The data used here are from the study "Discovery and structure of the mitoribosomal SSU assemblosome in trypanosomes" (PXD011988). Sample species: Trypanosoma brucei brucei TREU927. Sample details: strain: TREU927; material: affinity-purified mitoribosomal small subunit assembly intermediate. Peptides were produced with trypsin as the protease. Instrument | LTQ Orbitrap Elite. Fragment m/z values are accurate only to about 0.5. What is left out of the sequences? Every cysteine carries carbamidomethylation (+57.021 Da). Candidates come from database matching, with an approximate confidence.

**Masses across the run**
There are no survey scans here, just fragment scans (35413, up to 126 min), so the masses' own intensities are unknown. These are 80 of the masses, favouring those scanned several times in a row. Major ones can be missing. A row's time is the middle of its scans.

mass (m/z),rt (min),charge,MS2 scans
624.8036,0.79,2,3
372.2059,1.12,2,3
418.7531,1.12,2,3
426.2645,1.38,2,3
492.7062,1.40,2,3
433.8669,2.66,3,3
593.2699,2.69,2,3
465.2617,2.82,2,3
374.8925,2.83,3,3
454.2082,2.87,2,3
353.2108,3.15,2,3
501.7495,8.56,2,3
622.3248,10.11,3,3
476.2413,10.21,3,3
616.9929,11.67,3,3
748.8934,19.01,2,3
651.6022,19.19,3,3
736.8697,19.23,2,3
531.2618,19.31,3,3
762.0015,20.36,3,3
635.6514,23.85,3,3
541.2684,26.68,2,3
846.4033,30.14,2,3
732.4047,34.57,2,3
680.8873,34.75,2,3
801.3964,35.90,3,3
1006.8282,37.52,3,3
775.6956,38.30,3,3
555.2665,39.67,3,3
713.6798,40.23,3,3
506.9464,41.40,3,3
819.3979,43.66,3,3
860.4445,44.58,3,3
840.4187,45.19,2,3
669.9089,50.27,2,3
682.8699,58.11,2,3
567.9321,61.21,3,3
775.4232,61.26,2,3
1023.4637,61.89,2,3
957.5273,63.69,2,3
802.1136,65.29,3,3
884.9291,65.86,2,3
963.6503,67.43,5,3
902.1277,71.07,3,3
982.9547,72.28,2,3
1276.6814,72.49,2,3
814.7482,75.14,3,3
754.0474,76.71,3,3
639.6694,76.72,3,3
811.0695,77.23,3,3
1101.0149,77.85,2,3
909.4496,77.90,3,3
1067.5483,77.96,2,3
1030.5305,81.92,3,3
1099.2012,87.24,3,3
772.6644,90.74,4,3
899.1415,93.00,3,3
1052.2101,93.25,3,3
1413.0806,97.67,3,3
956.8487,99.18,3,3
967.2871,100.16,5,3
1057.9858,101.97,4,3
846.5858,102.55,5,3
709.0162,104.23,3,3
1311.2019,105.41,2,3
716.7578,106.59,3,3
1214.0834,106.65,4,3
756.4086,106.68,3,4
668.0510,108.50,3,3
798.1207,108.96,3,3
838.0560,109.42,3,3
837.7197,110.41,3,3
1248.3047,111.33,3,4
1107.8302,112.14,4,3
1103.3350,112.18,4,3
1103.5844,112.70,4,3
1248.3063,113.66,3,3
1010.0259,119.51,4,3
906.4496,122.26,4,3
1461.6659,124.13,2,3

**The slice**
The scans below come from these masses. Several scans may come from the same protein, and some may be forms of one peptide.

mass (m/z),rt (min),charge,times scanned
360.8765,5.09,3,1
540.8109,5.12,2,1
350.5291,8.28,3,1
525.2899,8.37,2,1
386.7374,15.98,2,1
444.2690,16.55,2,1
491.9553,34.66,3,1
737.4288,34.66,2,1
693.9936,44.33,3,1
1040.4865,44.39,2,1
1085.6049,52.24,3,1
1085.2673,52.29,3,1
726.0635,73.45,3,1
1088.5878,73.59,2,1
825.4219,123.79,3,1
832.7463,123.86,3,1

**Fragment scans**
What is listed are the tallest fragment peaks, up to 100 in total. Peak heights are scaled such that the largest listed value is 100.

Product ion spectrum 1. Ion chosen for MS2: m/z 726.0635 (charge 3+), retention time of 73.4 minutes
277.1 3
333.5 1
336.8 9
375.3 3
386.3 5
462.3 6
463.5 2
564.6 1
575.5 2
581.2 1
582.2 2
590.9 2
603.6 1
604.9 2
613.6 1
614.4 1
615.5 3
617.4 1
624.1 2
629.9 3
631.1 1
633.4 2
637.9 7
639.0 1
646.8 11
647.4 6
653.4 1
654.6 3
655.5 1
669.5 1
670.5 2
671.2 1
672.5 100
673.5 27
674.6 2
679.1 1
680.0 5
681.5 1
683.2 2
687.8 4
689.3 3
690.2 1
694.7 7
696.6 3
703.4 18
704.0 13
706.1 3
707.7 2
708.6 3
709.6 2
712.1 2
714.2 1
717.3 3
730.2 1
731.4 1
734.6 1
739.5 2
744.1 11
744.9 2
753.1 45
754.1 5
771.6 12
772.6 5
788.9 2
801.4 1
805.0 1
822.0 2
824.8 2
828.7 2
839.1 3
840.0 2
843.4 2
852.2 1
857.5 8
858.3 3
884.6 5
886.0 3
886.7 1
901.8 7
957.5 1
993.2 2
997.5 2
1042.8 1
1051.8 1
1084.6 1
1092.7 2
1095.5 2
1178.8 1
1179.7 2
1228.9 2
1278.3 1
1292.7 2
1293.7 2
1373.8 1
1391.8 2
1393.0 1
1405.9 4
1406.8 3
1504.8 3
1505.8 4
Putative IDs:
* FESLLSHYDSLLVPLSSIR, 90%
Fragment assignments: 375.3: y3 | 462.3: y4 | 672.5: y6 | 336.8: y6²⁺ | 771.6: y7 | 386.3: y7²⁺ | 884.6: y8 | 277.1: b2 | 1292.7: b11 | 646.8: b11²⁺ | 703.4: b12²⁺ | 1504.8: b13 | 753.1: b13²⁺ | 857.5: b15²⁺ | 901.8: b16²⁺ | 637.9: b11-H2O²⁺ | 744.1: b13-H2O²⁺ | 463.5: y4 13C | 673.5: y6 13C | 772.6: y7 13C | 1293.7: b11 13C | 1505.8: b13 13C

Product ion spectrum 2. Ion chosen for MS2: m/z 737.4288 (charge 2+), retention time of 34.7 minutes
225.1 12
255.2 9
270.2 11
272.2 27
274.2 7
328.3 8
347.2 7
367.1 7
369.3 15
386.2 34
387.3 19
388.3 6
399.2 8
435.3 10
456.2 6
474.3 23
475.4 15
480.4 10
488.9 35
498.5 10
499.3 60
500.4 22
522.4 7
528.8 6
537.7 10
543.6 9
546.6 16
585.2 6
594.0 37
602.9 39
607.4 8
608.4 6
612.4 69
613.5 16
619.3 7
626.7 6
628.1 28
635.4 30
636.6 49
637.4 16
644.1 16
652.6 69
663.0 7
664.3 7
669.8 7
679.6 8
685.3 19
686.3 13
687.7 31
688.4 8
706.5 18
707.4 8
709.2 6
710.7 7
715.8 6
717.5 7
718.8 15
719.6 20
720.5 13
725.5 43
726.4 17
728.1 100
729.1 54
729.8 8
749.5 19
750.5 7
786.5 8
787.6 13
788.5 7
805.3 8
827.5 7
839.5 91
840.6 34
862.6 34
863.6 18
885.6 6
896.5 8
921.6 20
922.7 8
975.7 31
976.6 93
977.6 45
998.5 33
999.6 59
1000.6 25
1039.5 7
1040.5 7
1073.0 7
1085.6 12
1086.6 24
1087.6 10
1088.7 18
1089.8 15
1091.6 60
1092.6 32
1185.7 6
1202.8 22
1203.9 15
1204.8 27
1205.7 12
Putative IDs:
* VAVLDHNIILNPR, 99%
Fragment assignments: 272.2: y2 | 386.2: y3 | 499.3: y4 | 612.4: y5 | 725.5: y6 | 839.5: y7 | 976.6: y8 | 488.9: y8²⁺ | 1091.6: y9 | 546.6: y9²⁺ | 1204.8: y10 | 602.9: y10²⁺ | 652.6: y11²⁺ | 270.2: b3 | 635.4: b6 | 749.5: b7 | 862.6: b8 | 975.7: b9 | 1088.7: b10 | 1202.8: b11 | 255.2: y2-NH3 | 480.4: b5-H2O | 1185.7: b11-NH3 | 607.4: a6 | 500.4: y4 13C | 613.5: y5 13C | 726.4: y6 13C | 750.5: b7 13C | 840.6: y7 13C | 863.6: b8 13C | 977.6: y8 13C | 1089.8: b10 13C | 1092.6: y9 13C | 1203.9: b11 13C | 1205.7: y10 13C

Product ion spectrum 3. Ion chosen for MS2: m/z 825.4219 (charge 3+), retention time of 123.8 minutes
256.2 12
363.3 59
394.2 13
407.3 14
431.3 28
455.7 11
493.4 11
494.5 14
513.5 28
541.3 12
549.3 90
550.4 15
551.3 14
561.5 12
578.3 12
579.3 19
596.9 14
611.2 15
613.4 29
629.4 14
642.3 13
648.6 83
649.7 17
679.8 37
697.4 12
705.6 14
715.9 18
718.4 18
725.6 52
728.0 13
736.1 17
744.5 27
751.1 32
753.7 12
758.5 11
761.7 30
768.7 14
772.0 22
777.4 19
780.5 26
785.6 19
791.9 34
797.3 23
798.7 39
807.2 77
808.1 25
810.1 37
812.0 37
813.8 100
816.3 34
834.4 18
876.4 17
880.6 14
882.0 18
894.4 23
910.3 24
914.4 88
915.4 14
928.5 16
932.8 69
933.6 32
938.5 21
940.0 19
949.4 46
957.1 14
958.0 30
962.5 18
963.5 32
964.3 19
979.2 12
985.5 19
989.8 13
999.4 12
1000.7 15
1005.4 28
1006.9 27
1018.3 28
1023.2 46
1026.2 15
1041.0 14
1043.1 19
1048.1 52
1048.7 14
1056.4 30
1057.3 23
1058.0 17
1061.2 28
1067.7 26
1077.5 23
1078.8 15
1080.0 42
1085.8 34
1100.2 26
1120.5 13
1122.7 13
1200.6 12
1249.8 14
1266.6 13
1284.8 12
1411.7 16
Putative IDs:
* DAMLFFNVFESQLGNIVSVSTR, 90%
Fragment assignments: 648.6: y6 | 761.7: y7 | 932.8: y9 | 949.4: y17²⁺ | 725.6: b6 | 1085.8: b9 | 914.4: b16²⁺ | 963.5: b17²⁺ | 1100.2: b20²⁺ | 1067.7: b9-H2O | 649.7: y6 13C

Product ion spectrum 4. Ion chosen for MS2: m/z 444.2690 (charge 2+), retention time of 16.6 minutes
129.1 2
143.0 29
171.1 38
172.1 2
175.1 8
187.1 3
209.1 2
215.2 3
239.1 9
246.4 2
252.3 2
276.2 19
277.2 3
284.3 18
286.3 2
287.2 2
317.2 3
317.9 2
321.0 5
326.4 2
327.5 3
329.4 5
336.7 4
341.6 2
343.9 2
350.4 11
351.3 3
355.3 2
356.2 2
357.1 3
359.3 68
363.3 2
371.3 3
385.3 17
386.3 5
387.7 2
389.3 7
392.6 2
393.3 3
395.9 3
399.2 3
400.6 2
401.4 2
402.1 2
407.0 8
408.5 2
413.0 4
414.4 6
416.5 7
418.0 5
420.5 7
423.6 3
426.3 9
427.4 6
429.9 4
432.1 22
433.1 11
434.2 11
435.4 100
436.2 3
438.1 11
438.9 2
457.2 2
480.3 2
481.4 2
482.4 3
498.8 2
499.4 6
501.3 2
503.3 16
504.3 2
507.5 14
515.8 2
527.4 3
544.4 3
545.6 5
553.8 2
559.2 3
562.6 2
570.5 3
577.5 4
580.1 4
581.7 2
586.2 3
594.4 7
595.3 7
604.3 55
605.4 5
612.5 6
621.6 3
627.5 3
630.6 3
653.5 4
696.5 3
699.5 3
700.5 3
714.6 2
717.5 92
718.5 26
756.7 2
Putative IDs:
* AVLTNLTR, 99%
Fragment assignments: 175.1: y1 | 276.2: y2 | 389.3: y3 | 503.3: y4 | 604.3: y5 | 717.5: y6 | 359.3: y6²⁺ | 171.1: b2 | 284.3: b3 | 385.3: b4 | 499.4: b5 | 371.3: y3-H2O | 350.4: y6-H2O²⁺ | 594.4: b6-H2O | 696.5: b7-NH3 | 143.0: a2 | 435.4: precursor-H2O²⁺ | 386.3: b4 13C | 504.3: y4 13C | 605.4: y5 13C | 718.5: y6 13C

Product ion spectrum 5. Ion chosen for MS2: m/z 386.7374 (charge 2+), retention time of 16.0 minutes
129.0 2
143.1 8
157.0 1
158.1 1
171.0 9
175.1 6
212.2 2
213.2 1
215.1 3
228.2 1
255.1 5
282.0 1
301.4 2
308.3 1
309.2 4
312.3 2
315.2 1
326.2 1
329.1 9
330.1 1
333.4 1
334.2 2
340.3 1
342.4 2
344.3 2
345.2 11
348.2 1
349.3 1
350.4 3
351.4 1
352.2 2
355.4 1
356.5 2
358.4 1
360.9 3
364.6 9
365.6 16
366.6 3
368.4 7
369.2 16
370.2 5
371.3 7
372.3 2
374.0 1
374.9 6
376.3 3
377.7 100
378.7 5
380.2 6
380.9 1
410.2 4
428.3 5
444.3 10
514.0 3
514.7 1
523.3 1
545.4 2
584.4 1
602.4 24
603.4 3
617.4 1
Putative IDs:
* GLGTVGLR, 99%
Fragment assignments: 175.1: y1 | 345.2: y3 | 444.3: y4 | 602.4: y6 | 171.0: b2 | 329.1: b4 | 428.3: b5 | 410.2: b5-H2O | 143.1: a2 | 377.7: precursor-H2O²⁺ | 603.4: y6 13C

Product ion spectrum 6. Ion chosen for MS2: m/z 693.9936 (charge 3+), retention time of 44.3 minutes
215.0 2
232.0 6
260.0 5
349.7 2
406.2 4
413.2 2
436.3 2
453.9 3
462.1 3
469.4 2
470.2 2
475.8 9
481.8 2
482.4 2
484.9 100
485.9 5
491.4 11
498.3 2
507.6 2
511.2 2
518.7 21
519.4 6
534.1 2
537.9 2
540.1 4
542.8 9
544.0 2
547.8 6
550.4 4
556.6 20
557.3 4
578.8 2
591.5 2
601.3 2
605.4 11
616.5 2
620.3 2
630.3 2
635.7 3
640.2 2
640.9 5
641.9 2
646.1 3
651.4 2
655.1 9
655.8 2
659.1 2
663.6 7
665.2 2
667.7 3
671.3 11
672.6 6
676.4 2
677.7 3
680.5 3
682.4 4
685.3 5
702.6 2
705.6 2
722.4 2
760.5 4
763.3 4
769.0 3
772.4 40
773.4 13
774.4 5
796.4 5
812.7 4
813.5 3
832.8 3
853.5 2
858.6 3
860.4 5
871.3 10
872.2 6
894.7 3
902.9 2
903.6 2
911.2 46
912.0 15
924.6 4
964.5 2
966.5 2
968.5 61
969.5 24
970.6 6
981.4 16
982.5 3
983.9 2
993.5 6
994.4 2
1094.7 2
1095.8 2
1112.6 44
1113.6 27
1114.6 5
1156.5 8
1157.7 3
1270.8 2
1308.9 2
Putative IDs:
* CVTEAHLLGMPVTDSMYR, 99%
Fragment assignments: 469.4: y3 | 671.3: y5 | 772.4: y6 | 871.3: y7 | 968.5: y8 | 484.9: y8²⁺ | 550.4: y9²⁺ | 1156.5: y10 | 760.5: y13²⁺ | 860.4: y15²⁺ | 911.2: y16²⁺ | 260.0: b2 | 406.2: b7²⁺ | 924.6: b8 | 981.4: b9 | 491.4: b9²⁺ | 1112.6: b10 | 556.6: b10²⁺ | 605.4: b11²⁺ | 655.1: b12²⁺ | 853.5: y7-H2O | 773.4: y6 13C | 872.2: y7 13C | 969.5: y8 13C | 982.5: b9 13C | 1113.6: b10 13C

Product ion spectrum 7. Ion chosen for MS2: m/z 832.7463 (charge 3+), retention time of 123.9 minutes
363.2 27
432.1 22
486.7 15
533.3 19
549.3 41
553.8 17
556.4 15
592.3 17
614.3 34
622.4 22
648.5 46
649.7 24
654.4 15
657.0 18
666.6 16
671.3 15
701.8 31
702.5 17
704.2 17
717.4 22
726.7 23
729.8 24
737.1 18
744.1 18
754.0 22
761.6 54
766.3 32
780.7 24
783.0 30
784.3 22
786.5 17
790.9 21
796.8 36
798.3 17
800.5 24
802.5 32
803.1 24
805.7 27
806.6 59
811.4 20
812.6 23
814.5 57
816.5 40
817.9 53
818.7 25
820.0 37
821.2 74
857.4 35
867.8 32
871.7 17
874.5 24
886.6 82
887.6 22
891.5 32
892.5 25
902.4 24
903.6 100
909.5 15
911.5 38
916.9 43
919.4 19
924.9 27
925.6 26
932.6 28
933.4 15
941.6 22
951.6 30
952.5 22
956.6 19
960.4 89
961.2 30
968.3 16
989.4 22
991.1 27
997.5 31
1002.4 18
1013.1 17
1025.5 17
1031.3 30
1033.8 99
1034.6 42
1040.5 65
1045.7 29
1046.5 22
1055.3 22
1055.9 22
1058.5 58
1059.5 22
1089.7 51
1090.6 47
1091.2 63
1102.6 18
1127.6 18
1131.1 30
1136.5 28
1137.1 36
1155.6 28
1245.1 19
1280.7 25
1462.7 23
Against scan 3, this peptide measures about 21.97 Da heavier. Shared peaks include that scan's y6, y7 and y9. Shifted by that mass, divided by the ion's charge: that scan's y17²⁺ to 960.4.
Putative IDs:
* DAMLFFNVFESQLGNIVSVSTR plus a sodium ion in place of a proton (+21.982 Da), site not determined, 90%
Fragment assignments: 363.2: y3 | 549.3: y5 | 648.5: y6 | 761.6: y7 | 932.6: y9 | 1045.7: y10 | 886.6: y16²⁺ | 960.4: y17²⁺ | 1033.8: y18²⁺ | 726.7: b12²⁺ | 783.0: b13²⁺ | 802.5: b14-H2O²⁺ | 811.4: b14²⁺ or a7 | 649.7: y6 13C | 933.4: y9 13C

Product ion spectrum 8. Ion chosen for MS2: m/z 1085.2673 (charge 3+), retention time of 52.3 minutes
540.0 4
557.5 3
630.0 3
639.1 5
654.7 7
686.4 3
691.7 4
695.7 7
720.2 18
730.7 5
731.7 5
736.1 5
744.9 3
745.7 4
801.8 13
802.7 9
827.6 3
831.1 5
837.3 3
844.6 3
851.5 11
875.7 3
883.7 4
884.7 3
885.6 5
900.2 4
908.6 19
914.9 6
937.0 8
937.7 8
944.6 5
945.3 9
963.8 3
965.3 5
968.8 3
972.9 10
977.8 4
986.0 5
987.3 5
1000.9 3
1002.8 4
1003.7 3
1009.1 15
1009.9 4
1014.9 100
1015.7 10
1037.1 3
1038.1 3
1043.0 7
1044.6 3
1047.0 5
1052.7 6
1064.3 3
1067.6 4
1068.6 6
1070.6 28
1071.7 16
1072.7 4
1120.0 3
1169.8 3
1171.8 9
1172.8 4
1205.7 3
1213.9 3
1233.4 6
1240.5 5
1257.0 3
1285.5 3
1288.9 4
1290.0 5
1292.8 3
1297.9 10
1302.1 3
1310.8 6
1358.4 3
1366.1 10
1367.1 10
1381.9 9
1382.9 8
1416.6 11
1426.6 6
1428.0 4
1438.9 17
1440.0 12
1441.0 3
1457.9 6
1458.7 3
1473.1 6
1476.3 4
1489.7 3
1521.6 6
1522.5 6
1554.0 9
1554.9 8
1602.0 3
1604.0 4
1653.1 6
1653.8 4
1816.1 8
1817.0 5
Putative IDs:
* VLPLTHQLNAHTYIVDGPITPESVELLRK, 99%
Fragment assignments: 844.6: y7 | 1070.6: y9 | 1171.8: y10 | 1381.9: y12 | 1438.9: y13 | 720.2: y13²⁺ | 1554.0: y14 | 1653.1: y15 | 883.7: y16²⁺ | 1233.4: y22²⁺ | 1366.1: y24²⁺ | 1416.6: y25²⁺ | 1014.9: y27³⁺ | 1602.0: b14 | 801.8: b14²⁺ | 1816.1: b16 | 908.6: b16²⁺ | 1205.7: b22²⁺ | 885.6: b8-NH3 | 1071.7: y9 13C | 1172.8: y10 13C | 1382.9: y12 13C | 1440.0: y13 13C | 1554.9: y14 13C | 1817.0: b16 13C

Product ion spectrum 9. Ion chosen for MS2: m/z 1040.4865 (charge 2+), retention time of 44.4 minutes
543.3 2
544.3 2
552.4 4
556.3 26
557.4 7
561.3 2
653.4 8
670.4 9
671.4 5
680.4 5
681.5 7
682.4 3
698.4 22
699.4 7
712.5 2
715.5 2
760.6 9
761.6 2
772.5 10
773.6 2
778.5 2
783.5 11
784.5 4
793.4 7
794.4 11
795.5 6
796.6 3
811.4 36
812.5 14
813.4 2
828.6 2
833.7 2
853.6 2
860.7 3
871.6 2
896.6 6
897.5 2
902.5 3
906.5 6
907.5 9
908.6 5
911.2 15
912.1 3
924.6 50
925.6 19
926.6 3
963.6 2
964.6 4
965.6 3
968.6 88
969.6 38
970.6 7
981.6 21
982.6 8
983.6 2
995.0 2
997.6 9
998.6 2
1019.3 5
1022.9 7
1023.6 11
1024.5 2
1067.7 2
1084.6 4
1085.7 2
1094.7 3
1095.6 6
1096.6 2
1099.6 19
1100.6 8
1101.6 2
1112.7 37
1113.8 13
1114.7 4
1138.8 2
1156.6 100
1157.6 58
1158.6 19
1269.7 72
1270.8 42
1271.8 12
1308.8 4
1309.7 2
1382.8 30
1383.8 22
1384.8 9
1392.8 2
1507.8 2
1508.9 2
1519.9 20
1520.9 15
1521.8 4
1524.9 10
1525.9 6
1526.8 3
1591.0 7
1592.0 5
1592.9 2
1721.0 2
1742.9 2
The same neutral mass as scan 6, at another charge and at about the same time. Shared peaks include scan 6's y5, y6, y7, y8, y10, y13²⁺, y15²⁺ and y16²⁺.
Putative IDs:
* CVTEAHLLGMPVTDSMYR, 99%
Fragment assignments: 556.3: y4 | 671.4: y5 | 772.5: y6 | 871.6: y7 | 968.6: y8 | 1099.6: y9 | 1156.6: y10 | 1269.7: y11 | 1382.8: y12 | 1519.9: y13 | 760.6: y13²⁺ | 860.7: y15²⁺ | 911.2: y16²⁺ | 561.3: b5 | 698.4: b6 | 811.4: b7 | 924.6: b8 | 981.6: b9 | 1112.7: b10 | 1308.8: b12 | 1524.9: b14 | 1742.9: b16 | 653.4: y5-H2O | 543.3: b5-H2O | 680.4: b6-H2O | 793.4: b7-H2O | 794.4: b7-NH3 | 906.5: b8-H2O | 907.5: b8-NH3 | 963.6: b9-H2O | 1094.7: b10-H2O | 670.4: a6 | 783.5: a7 | 896.6: a8 | 1084.6: a10 | 557.4: y4 13C | 699.4: b6 13C | 773.6: y6 13C | 795.5: b7-NH3 13C | 812.5: b7 13C | 908.6: b8-NH3 13C | 925.6: b8 13C | 969.6: y8 13C | 982.6: b9 13C | 1100.6: y9 13C | 1113.8: b10 13C | 1157.6: y10 13C | 1270.8: y11 13C | 1309.7: b12 13C | 1383.8: y12 13C | 1520.9: y13 13C | 1525.9: b14 13C

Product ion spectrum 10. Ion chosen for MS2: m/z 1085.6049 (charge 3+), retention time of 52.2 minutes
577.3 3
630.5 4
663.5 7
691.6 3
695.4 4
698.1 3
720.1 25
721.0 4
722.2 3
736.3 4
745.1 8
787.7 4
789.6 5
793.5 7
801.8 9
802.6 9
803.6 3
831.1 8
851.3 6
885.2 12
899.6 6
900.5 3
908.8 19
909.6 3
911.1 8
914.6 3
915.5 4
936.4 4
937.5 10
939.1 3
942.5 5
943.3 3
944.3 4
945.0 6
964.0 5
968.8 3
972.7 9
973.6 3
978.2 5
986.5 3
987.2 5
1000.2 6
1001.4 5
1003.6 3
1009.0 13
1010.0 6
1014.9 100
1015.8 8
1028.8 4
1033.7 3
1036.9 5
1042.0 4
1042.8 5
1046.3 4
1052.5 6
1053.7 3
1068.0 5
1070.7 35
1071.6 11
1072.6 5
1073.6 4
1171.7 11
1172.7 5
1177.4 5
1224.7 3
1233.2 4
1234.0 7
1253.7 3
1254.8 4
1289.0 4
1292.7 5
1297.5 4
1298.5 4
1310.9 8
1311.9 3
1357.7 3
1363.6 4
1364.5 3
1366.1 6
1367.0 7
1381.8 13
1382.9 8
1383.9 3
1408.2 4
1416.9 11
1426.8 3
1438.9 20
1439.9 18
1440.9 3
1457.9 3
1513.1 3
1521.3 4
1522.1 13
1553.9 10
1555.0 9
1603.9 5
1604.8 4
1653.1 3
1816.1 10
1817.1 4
Putative IDs:
* VLPLTHQLN[Deamidated]AHTYIVDGPITPESVELLRK, 45%
* VLPLTHQLNAHTYIVDGPITPESVELLRK at M+1, 35%
* VLPLTHQ[Deamidated]LNAHTYIVDGPITPESVELLRK, 10%
Fragment assignments for the first candidate: 1070.7: y9 | 1171.7: y10 | 1381.8: y12 | 1438.9: y13 | 720.1: y13²⁺ | 1553.9: y14 | 1653.1: y15 | 1416.9: y25²⁺ | 1522.1: y27²⁺ | 1014.9: y27³⁺ | 789.6: b7 | 801.8: b14²⁺ | 937.5: b17²⁺ | 1172.7: y10 13C | 1382.9: y12 13C | 1439.9: y13 13C

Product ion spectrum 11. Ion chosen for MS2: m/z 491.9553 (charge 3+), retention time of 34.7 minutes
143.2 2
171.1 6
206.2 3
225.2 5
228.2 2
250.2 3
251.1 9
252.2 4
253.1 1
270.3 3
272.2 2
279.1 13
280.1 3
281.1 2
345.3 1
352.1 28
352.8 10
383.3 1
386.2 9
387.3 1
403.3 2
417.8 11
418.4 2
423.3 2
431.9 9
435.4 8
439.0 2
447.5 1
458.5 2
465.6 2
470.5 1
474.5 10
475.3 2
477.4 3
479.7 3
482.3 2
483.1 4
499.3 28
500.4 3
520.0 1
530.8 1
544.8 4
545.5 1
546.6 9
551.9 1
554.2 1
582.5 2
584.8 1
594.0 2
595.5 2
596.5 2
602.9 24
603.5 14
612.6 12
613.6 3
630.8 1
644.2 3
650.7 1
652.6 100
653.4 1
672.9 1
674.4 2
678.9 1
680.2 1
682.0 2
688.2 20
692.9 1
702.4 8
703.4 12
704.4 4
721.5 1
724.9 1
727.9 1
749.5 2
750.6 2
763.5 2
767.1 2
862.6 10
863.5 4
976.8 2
Same neutral mass as scan 2, at another charge and at about the same time. The peaks in common include scan 2's b8, y2, y3, y4, y5, y9²⁺, y10²⁺ and y11²⁺.
Putative IDs:
* VAVLDHNIILNPR, 99%
Fragment assignments: 272.2: y2 | 386.2: y3 | 499.3: y4 | 612.6: y5 | 546.6: y9²⁺ | 602.9: y10²⁺ | 652.6: y11²⁺ | 688.2: y12²⁺ | 171.1: b2 | 270.3: b3 | 862.6: b8 | 431.9: b8²⁺ | 544.8: b10²⁺ | 387.3: y3 13C | 500.4: y4 13C | 613.6: y5 13C | 863.5: b8 13C

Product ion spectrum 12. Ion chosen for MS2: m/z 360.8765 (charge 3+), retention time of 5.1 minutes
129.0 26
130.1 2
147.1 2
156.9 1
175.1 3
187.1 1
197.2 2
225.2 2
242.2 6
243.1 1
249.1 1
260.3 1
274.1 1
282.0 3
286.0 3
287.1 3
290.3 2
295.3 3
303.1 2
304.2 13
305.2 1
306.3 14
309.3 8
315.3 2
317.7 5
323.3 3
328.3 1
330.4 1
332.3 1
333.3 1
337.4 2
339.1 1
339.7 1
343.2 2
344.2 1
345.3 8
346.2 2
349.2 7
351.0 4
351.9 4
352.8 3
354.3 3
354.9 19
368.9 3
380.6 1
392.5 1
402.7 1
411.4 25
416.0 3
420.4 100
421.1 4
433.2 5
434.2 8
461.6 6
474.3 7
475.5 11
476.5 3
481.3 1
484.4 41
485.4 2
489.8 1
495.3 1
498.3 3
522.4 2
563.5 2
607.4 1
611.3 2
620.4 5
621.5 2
Putative IDs:
* LKLDHEAVR, 99%
Fragment assignments: 175.1: y1 | 345.3: y3 | 474.3: y4 | 306.3: y5²⁺ | 420.4: y7²⁺ | 484.4: y8²⁺ | 242.2: b2 | 304.2: b5²⁺ | 368.9: b6²⁺ | 411.4: y7-H2O²⁺ | 475.5: y8-H2O²⁺

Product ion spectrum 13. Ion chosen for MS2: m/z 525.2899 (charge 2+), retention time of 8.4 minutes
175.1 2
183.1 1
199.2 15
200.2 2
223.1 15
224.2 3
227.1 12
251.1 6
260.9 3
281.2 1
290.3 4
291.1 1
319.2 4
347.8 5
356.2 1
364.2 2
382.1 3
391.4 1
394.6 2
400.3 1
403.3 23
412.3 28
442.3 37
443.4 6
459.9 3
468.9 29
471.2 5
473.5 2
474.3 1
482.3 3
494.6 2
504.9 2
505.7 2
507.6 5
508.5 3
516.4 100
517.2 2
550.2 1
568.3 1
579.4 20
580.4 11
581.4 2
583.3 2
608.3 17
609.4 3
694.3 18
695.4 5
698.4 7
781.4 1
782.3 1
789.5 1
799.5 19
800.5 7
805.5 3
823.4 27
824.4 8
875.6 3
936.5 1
Putative IDs:
* LLEDHPAVR, 99%
Fragment assignments: 175.1: y1 | 442.3: y4 | 579.4: y5 | 290.3: y5²⁺ | 694.3: y6 | 347.8: y6²⁺ | 823.4: y7 | 412.3: y7²⁺ | 468.9: y8²⁺ | 227.1: b2 | 471.2: b4 | 608.3: b5 | 875.6: b8 | 805.5: y7-H2O | 403.3: y7-H2O²⁺ | 199.2: a2 | 516.4: precursor-H2O²⁺ | 443.4: y4 13C | 609.4: b5 13C | 695.4: y6 13C | 824.4: y7 13C

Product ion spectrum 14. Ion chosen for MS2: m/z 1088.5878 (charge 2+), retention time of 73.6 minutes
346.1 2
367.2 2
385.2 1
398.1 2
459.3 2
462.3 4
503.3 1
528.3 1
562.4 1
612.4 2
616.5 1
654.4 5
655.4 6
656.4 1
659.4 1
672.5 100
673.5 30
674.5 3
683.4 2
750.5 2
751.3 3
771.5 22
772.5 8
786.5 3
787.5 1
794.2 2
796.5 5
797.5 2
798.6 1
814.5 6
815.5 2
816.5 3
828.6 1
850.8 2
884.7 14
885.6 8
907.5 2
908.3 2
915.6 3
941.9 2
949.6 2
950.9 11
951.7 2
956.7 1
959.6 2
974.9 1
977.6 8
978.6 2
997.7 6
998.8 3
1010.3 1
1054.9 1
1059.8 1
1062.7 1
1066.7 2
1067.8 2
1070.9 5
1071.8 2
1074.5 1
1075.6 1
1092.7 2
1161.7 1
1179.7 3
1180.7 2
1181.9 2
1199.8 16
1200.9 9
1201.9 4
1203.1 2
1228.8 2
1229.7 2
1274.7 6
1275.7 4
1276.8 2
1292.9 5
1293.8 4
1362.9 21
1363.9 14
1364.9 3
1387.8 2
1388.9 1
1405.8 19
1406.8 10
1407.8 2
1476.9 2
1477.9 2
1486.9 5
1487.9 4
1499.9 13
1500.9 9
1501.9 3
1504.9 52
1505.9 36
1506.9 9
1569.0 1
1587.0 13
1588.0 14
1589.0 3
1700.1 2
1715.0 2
Same neutral mass as scan 1, at another charge and at about the same time. The peaks in common include that scan's b13, y4, y6, y7 and y8.
Putative IDs:
* FESLLSHYDSLLVPLSSIR, 99%
Fragment assignments: 462.3: y4 | 672.5: y6 | 771.5: y7 | 884.7: y8 | 997.7: y9 | 1199.8: y11 | 1362.9: y12 | 1499.9: y13 | 1587.0: y14 | 794.2: y14²⁺ | 950.9: y17²⁺ | 814.5: b7 | 977.6: b8 | 1179.7: b10 | 1405.8: b12 | 1504.9: b13 | 654.4: y6-H2O | 655.4: y6-NH3 | 1067.8: y10-NH3 | 346.1: b3-H2O | 796.5: b7-H2O | 1274.7: b11-H2O | 1387.8: b12-H2O | 1486.9: b13-H2O | 786.5: a7 | 949.6: a8 | 1476.9: a13 | 656.4: y6-NH3 13C | 673.5: y6 13C | 772.5: y7 13C | 797.5: b7-H2O 13C | 815.5: b7 13C | 885.6: y8 13C | 978.6: b8 13C | 998.8: y9 13C | 1180.7: b10 13C | 1200.9: y11 13C | 1363.9: y12 13C | 1388.9: b12-H2O 13C | 1406.8: b12 13C | 1487.9: b13-H2O 13C | 1500.9: y13 13C | 1505.9: b13 13C | 1588.0: y14 13C

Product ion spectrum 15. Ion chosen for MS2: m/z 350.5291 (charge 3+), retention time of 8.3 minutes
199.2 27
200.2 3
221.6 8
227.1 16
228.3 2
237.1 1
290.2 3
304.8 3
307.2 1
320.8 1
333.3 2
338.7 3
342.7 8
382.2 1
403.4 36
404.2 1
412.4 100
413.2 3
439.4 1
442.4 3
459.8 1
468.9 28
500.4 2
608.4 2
Same neutral mass as scan 13, in a different charge state and at about the same time. Recurring here: that scan's b5, y4, y5²⁺, y7²⁺ and y8²⁺.
Putative IDs:
* LLEDHPAVR, 98%
Fragment assignments: 442.4: y4 | 221.6: y4²⁺ | 290.2: y5²⁺ | 412.4: y7²⁺ | 468.9: y8²⁺ | 608.4: b5 | 304.8: b5²⁺ | 338.7: y6-H2O²⁺ | 403.4: y7-H2O²⁺ | 199.2: a2 | 227.1: b2 or b4-H2O²⁺

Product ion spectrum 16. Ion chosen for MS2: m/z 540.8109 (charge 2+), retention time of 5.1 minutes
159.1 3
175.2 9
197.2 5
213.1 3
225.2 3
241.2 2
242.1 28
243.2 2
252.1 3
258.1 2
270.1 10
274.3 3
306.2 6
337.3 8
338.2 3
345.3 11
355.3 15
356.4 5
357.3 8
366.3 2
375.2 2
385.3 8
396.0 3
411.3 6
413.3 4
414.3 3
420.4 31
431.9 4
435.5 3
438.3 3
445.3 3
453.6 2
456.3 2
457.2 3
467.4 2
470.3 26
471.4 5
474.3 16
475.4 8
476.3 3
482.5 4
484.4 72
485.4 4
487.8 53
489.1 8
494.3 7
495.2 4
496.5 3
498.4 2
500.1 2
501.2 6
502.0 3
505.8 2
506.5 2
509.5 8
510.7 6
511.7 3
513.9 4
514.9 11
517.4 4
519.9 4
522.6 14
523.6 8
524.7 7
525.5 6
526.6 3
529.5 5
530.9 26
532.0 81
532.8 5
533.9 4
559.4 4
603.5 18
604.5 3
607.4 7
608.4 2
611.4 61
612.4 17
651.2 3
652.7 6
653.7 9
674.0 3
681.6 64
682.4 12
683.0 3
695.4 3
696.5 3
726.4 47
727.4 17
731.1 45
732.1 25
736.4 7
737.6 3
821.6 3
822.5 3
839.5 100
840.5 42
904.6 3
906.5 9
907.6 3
The same neutral mass as scan 12, at another charge and at about the same time. Recurring here: scan 12's b2, y1, y3, y4, y7²⁺ and y8²⁺.
Putative IDs:
* LKLDHEAVR, 99%
Fragment assignments: 175.2: y1 | 274.3: y2 | 345.3: y3 | 474.3: y4 | 611.4: y5 | 726.4: y6 | 839.5: y7 | 420.4: y7²⁺ | 484.4: y8²⁺ | 242.1: b2 | 355.3: b3 | 470.3: b4 | 607.4: b5 | 736.4: b6 | 906.5: b8 | 456.3: y4-H2O | 822.5: y7-NH3 | 225.2: b2-NH3 | 337.3: b3-H2O | 532.0: precursor-H2O²⁺ | 356.4: b3 13C | 471.4: b4 13C | 608.4: b5 13C | 612.4: y5 13C | 727.4: y6 13C | 840.5: y7 13C | 907.6: b8 13C

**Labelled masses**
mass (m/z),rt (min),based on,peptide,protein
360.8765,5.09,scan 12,LKLDHEAVR,Tb03.26J7.930
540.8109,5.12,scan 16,LKLDHEAVR,Tb03.26J7.930
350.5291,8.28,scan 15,LLEDHPAVR,Tb03.26J7.930
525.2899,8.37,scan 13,LLEDHPAVR,Tb03.26J7.930
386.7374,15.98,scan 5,GLGTVGLR,Tb03.26J7.930
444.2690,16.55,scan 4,AVLTNLTR,Tb03.26J7.930
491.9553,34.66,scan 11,VAVLDHNIILNPR,Tb03.26J7.930
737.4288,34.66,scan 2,VAVLDHNIILNPR,Tb03.26J7.930
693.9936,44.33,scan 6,CVTEAHLLGMPVTDSMYR,Tb03.26J7.930
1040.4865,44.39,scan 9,CVTEAHLLGMPVTDSMYR,Tb03.26J7.930
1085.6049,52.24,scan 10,VLPLTHQLN[Deamidated]AHTYIVDGPITPESVELLRK (uncertain),Tb03.26J7.930
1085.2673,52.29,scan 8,VLPLTHQLNAHTYIVDGPITPESVELLRK,Tb03.26J7.930
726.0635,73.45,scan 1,FESLLSHYDSLLVPLSSIR,Tb03.26J7.930
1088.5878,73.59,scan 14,FESLLSHYDSLLVPLSSIR,Tb03.26J7.930
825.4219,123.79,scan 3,DAMLFFNVFESQLGNIVSVSTR,Tb03.26J7.930
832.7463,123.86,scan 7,"DAMLFFNVFESQLGNIVSVSTR, carrying a sodium ion in place of a proton (+21.982 Da) at an undetermined site",Tb03.26J7.930

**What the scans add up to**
- Scans 1, 2, 3, 4, 5, 6, 7, 8, 9, 10, 11, 12, 13, 14, 15 and 16: 9 peptides of Pentacotripeptide-repeat region of PRORP domain-containing protein (Tb03.26J7.930, Q580I7). These scans cover residues 299-333, 372-401, 411-442 and 470-507 of its 675 residues.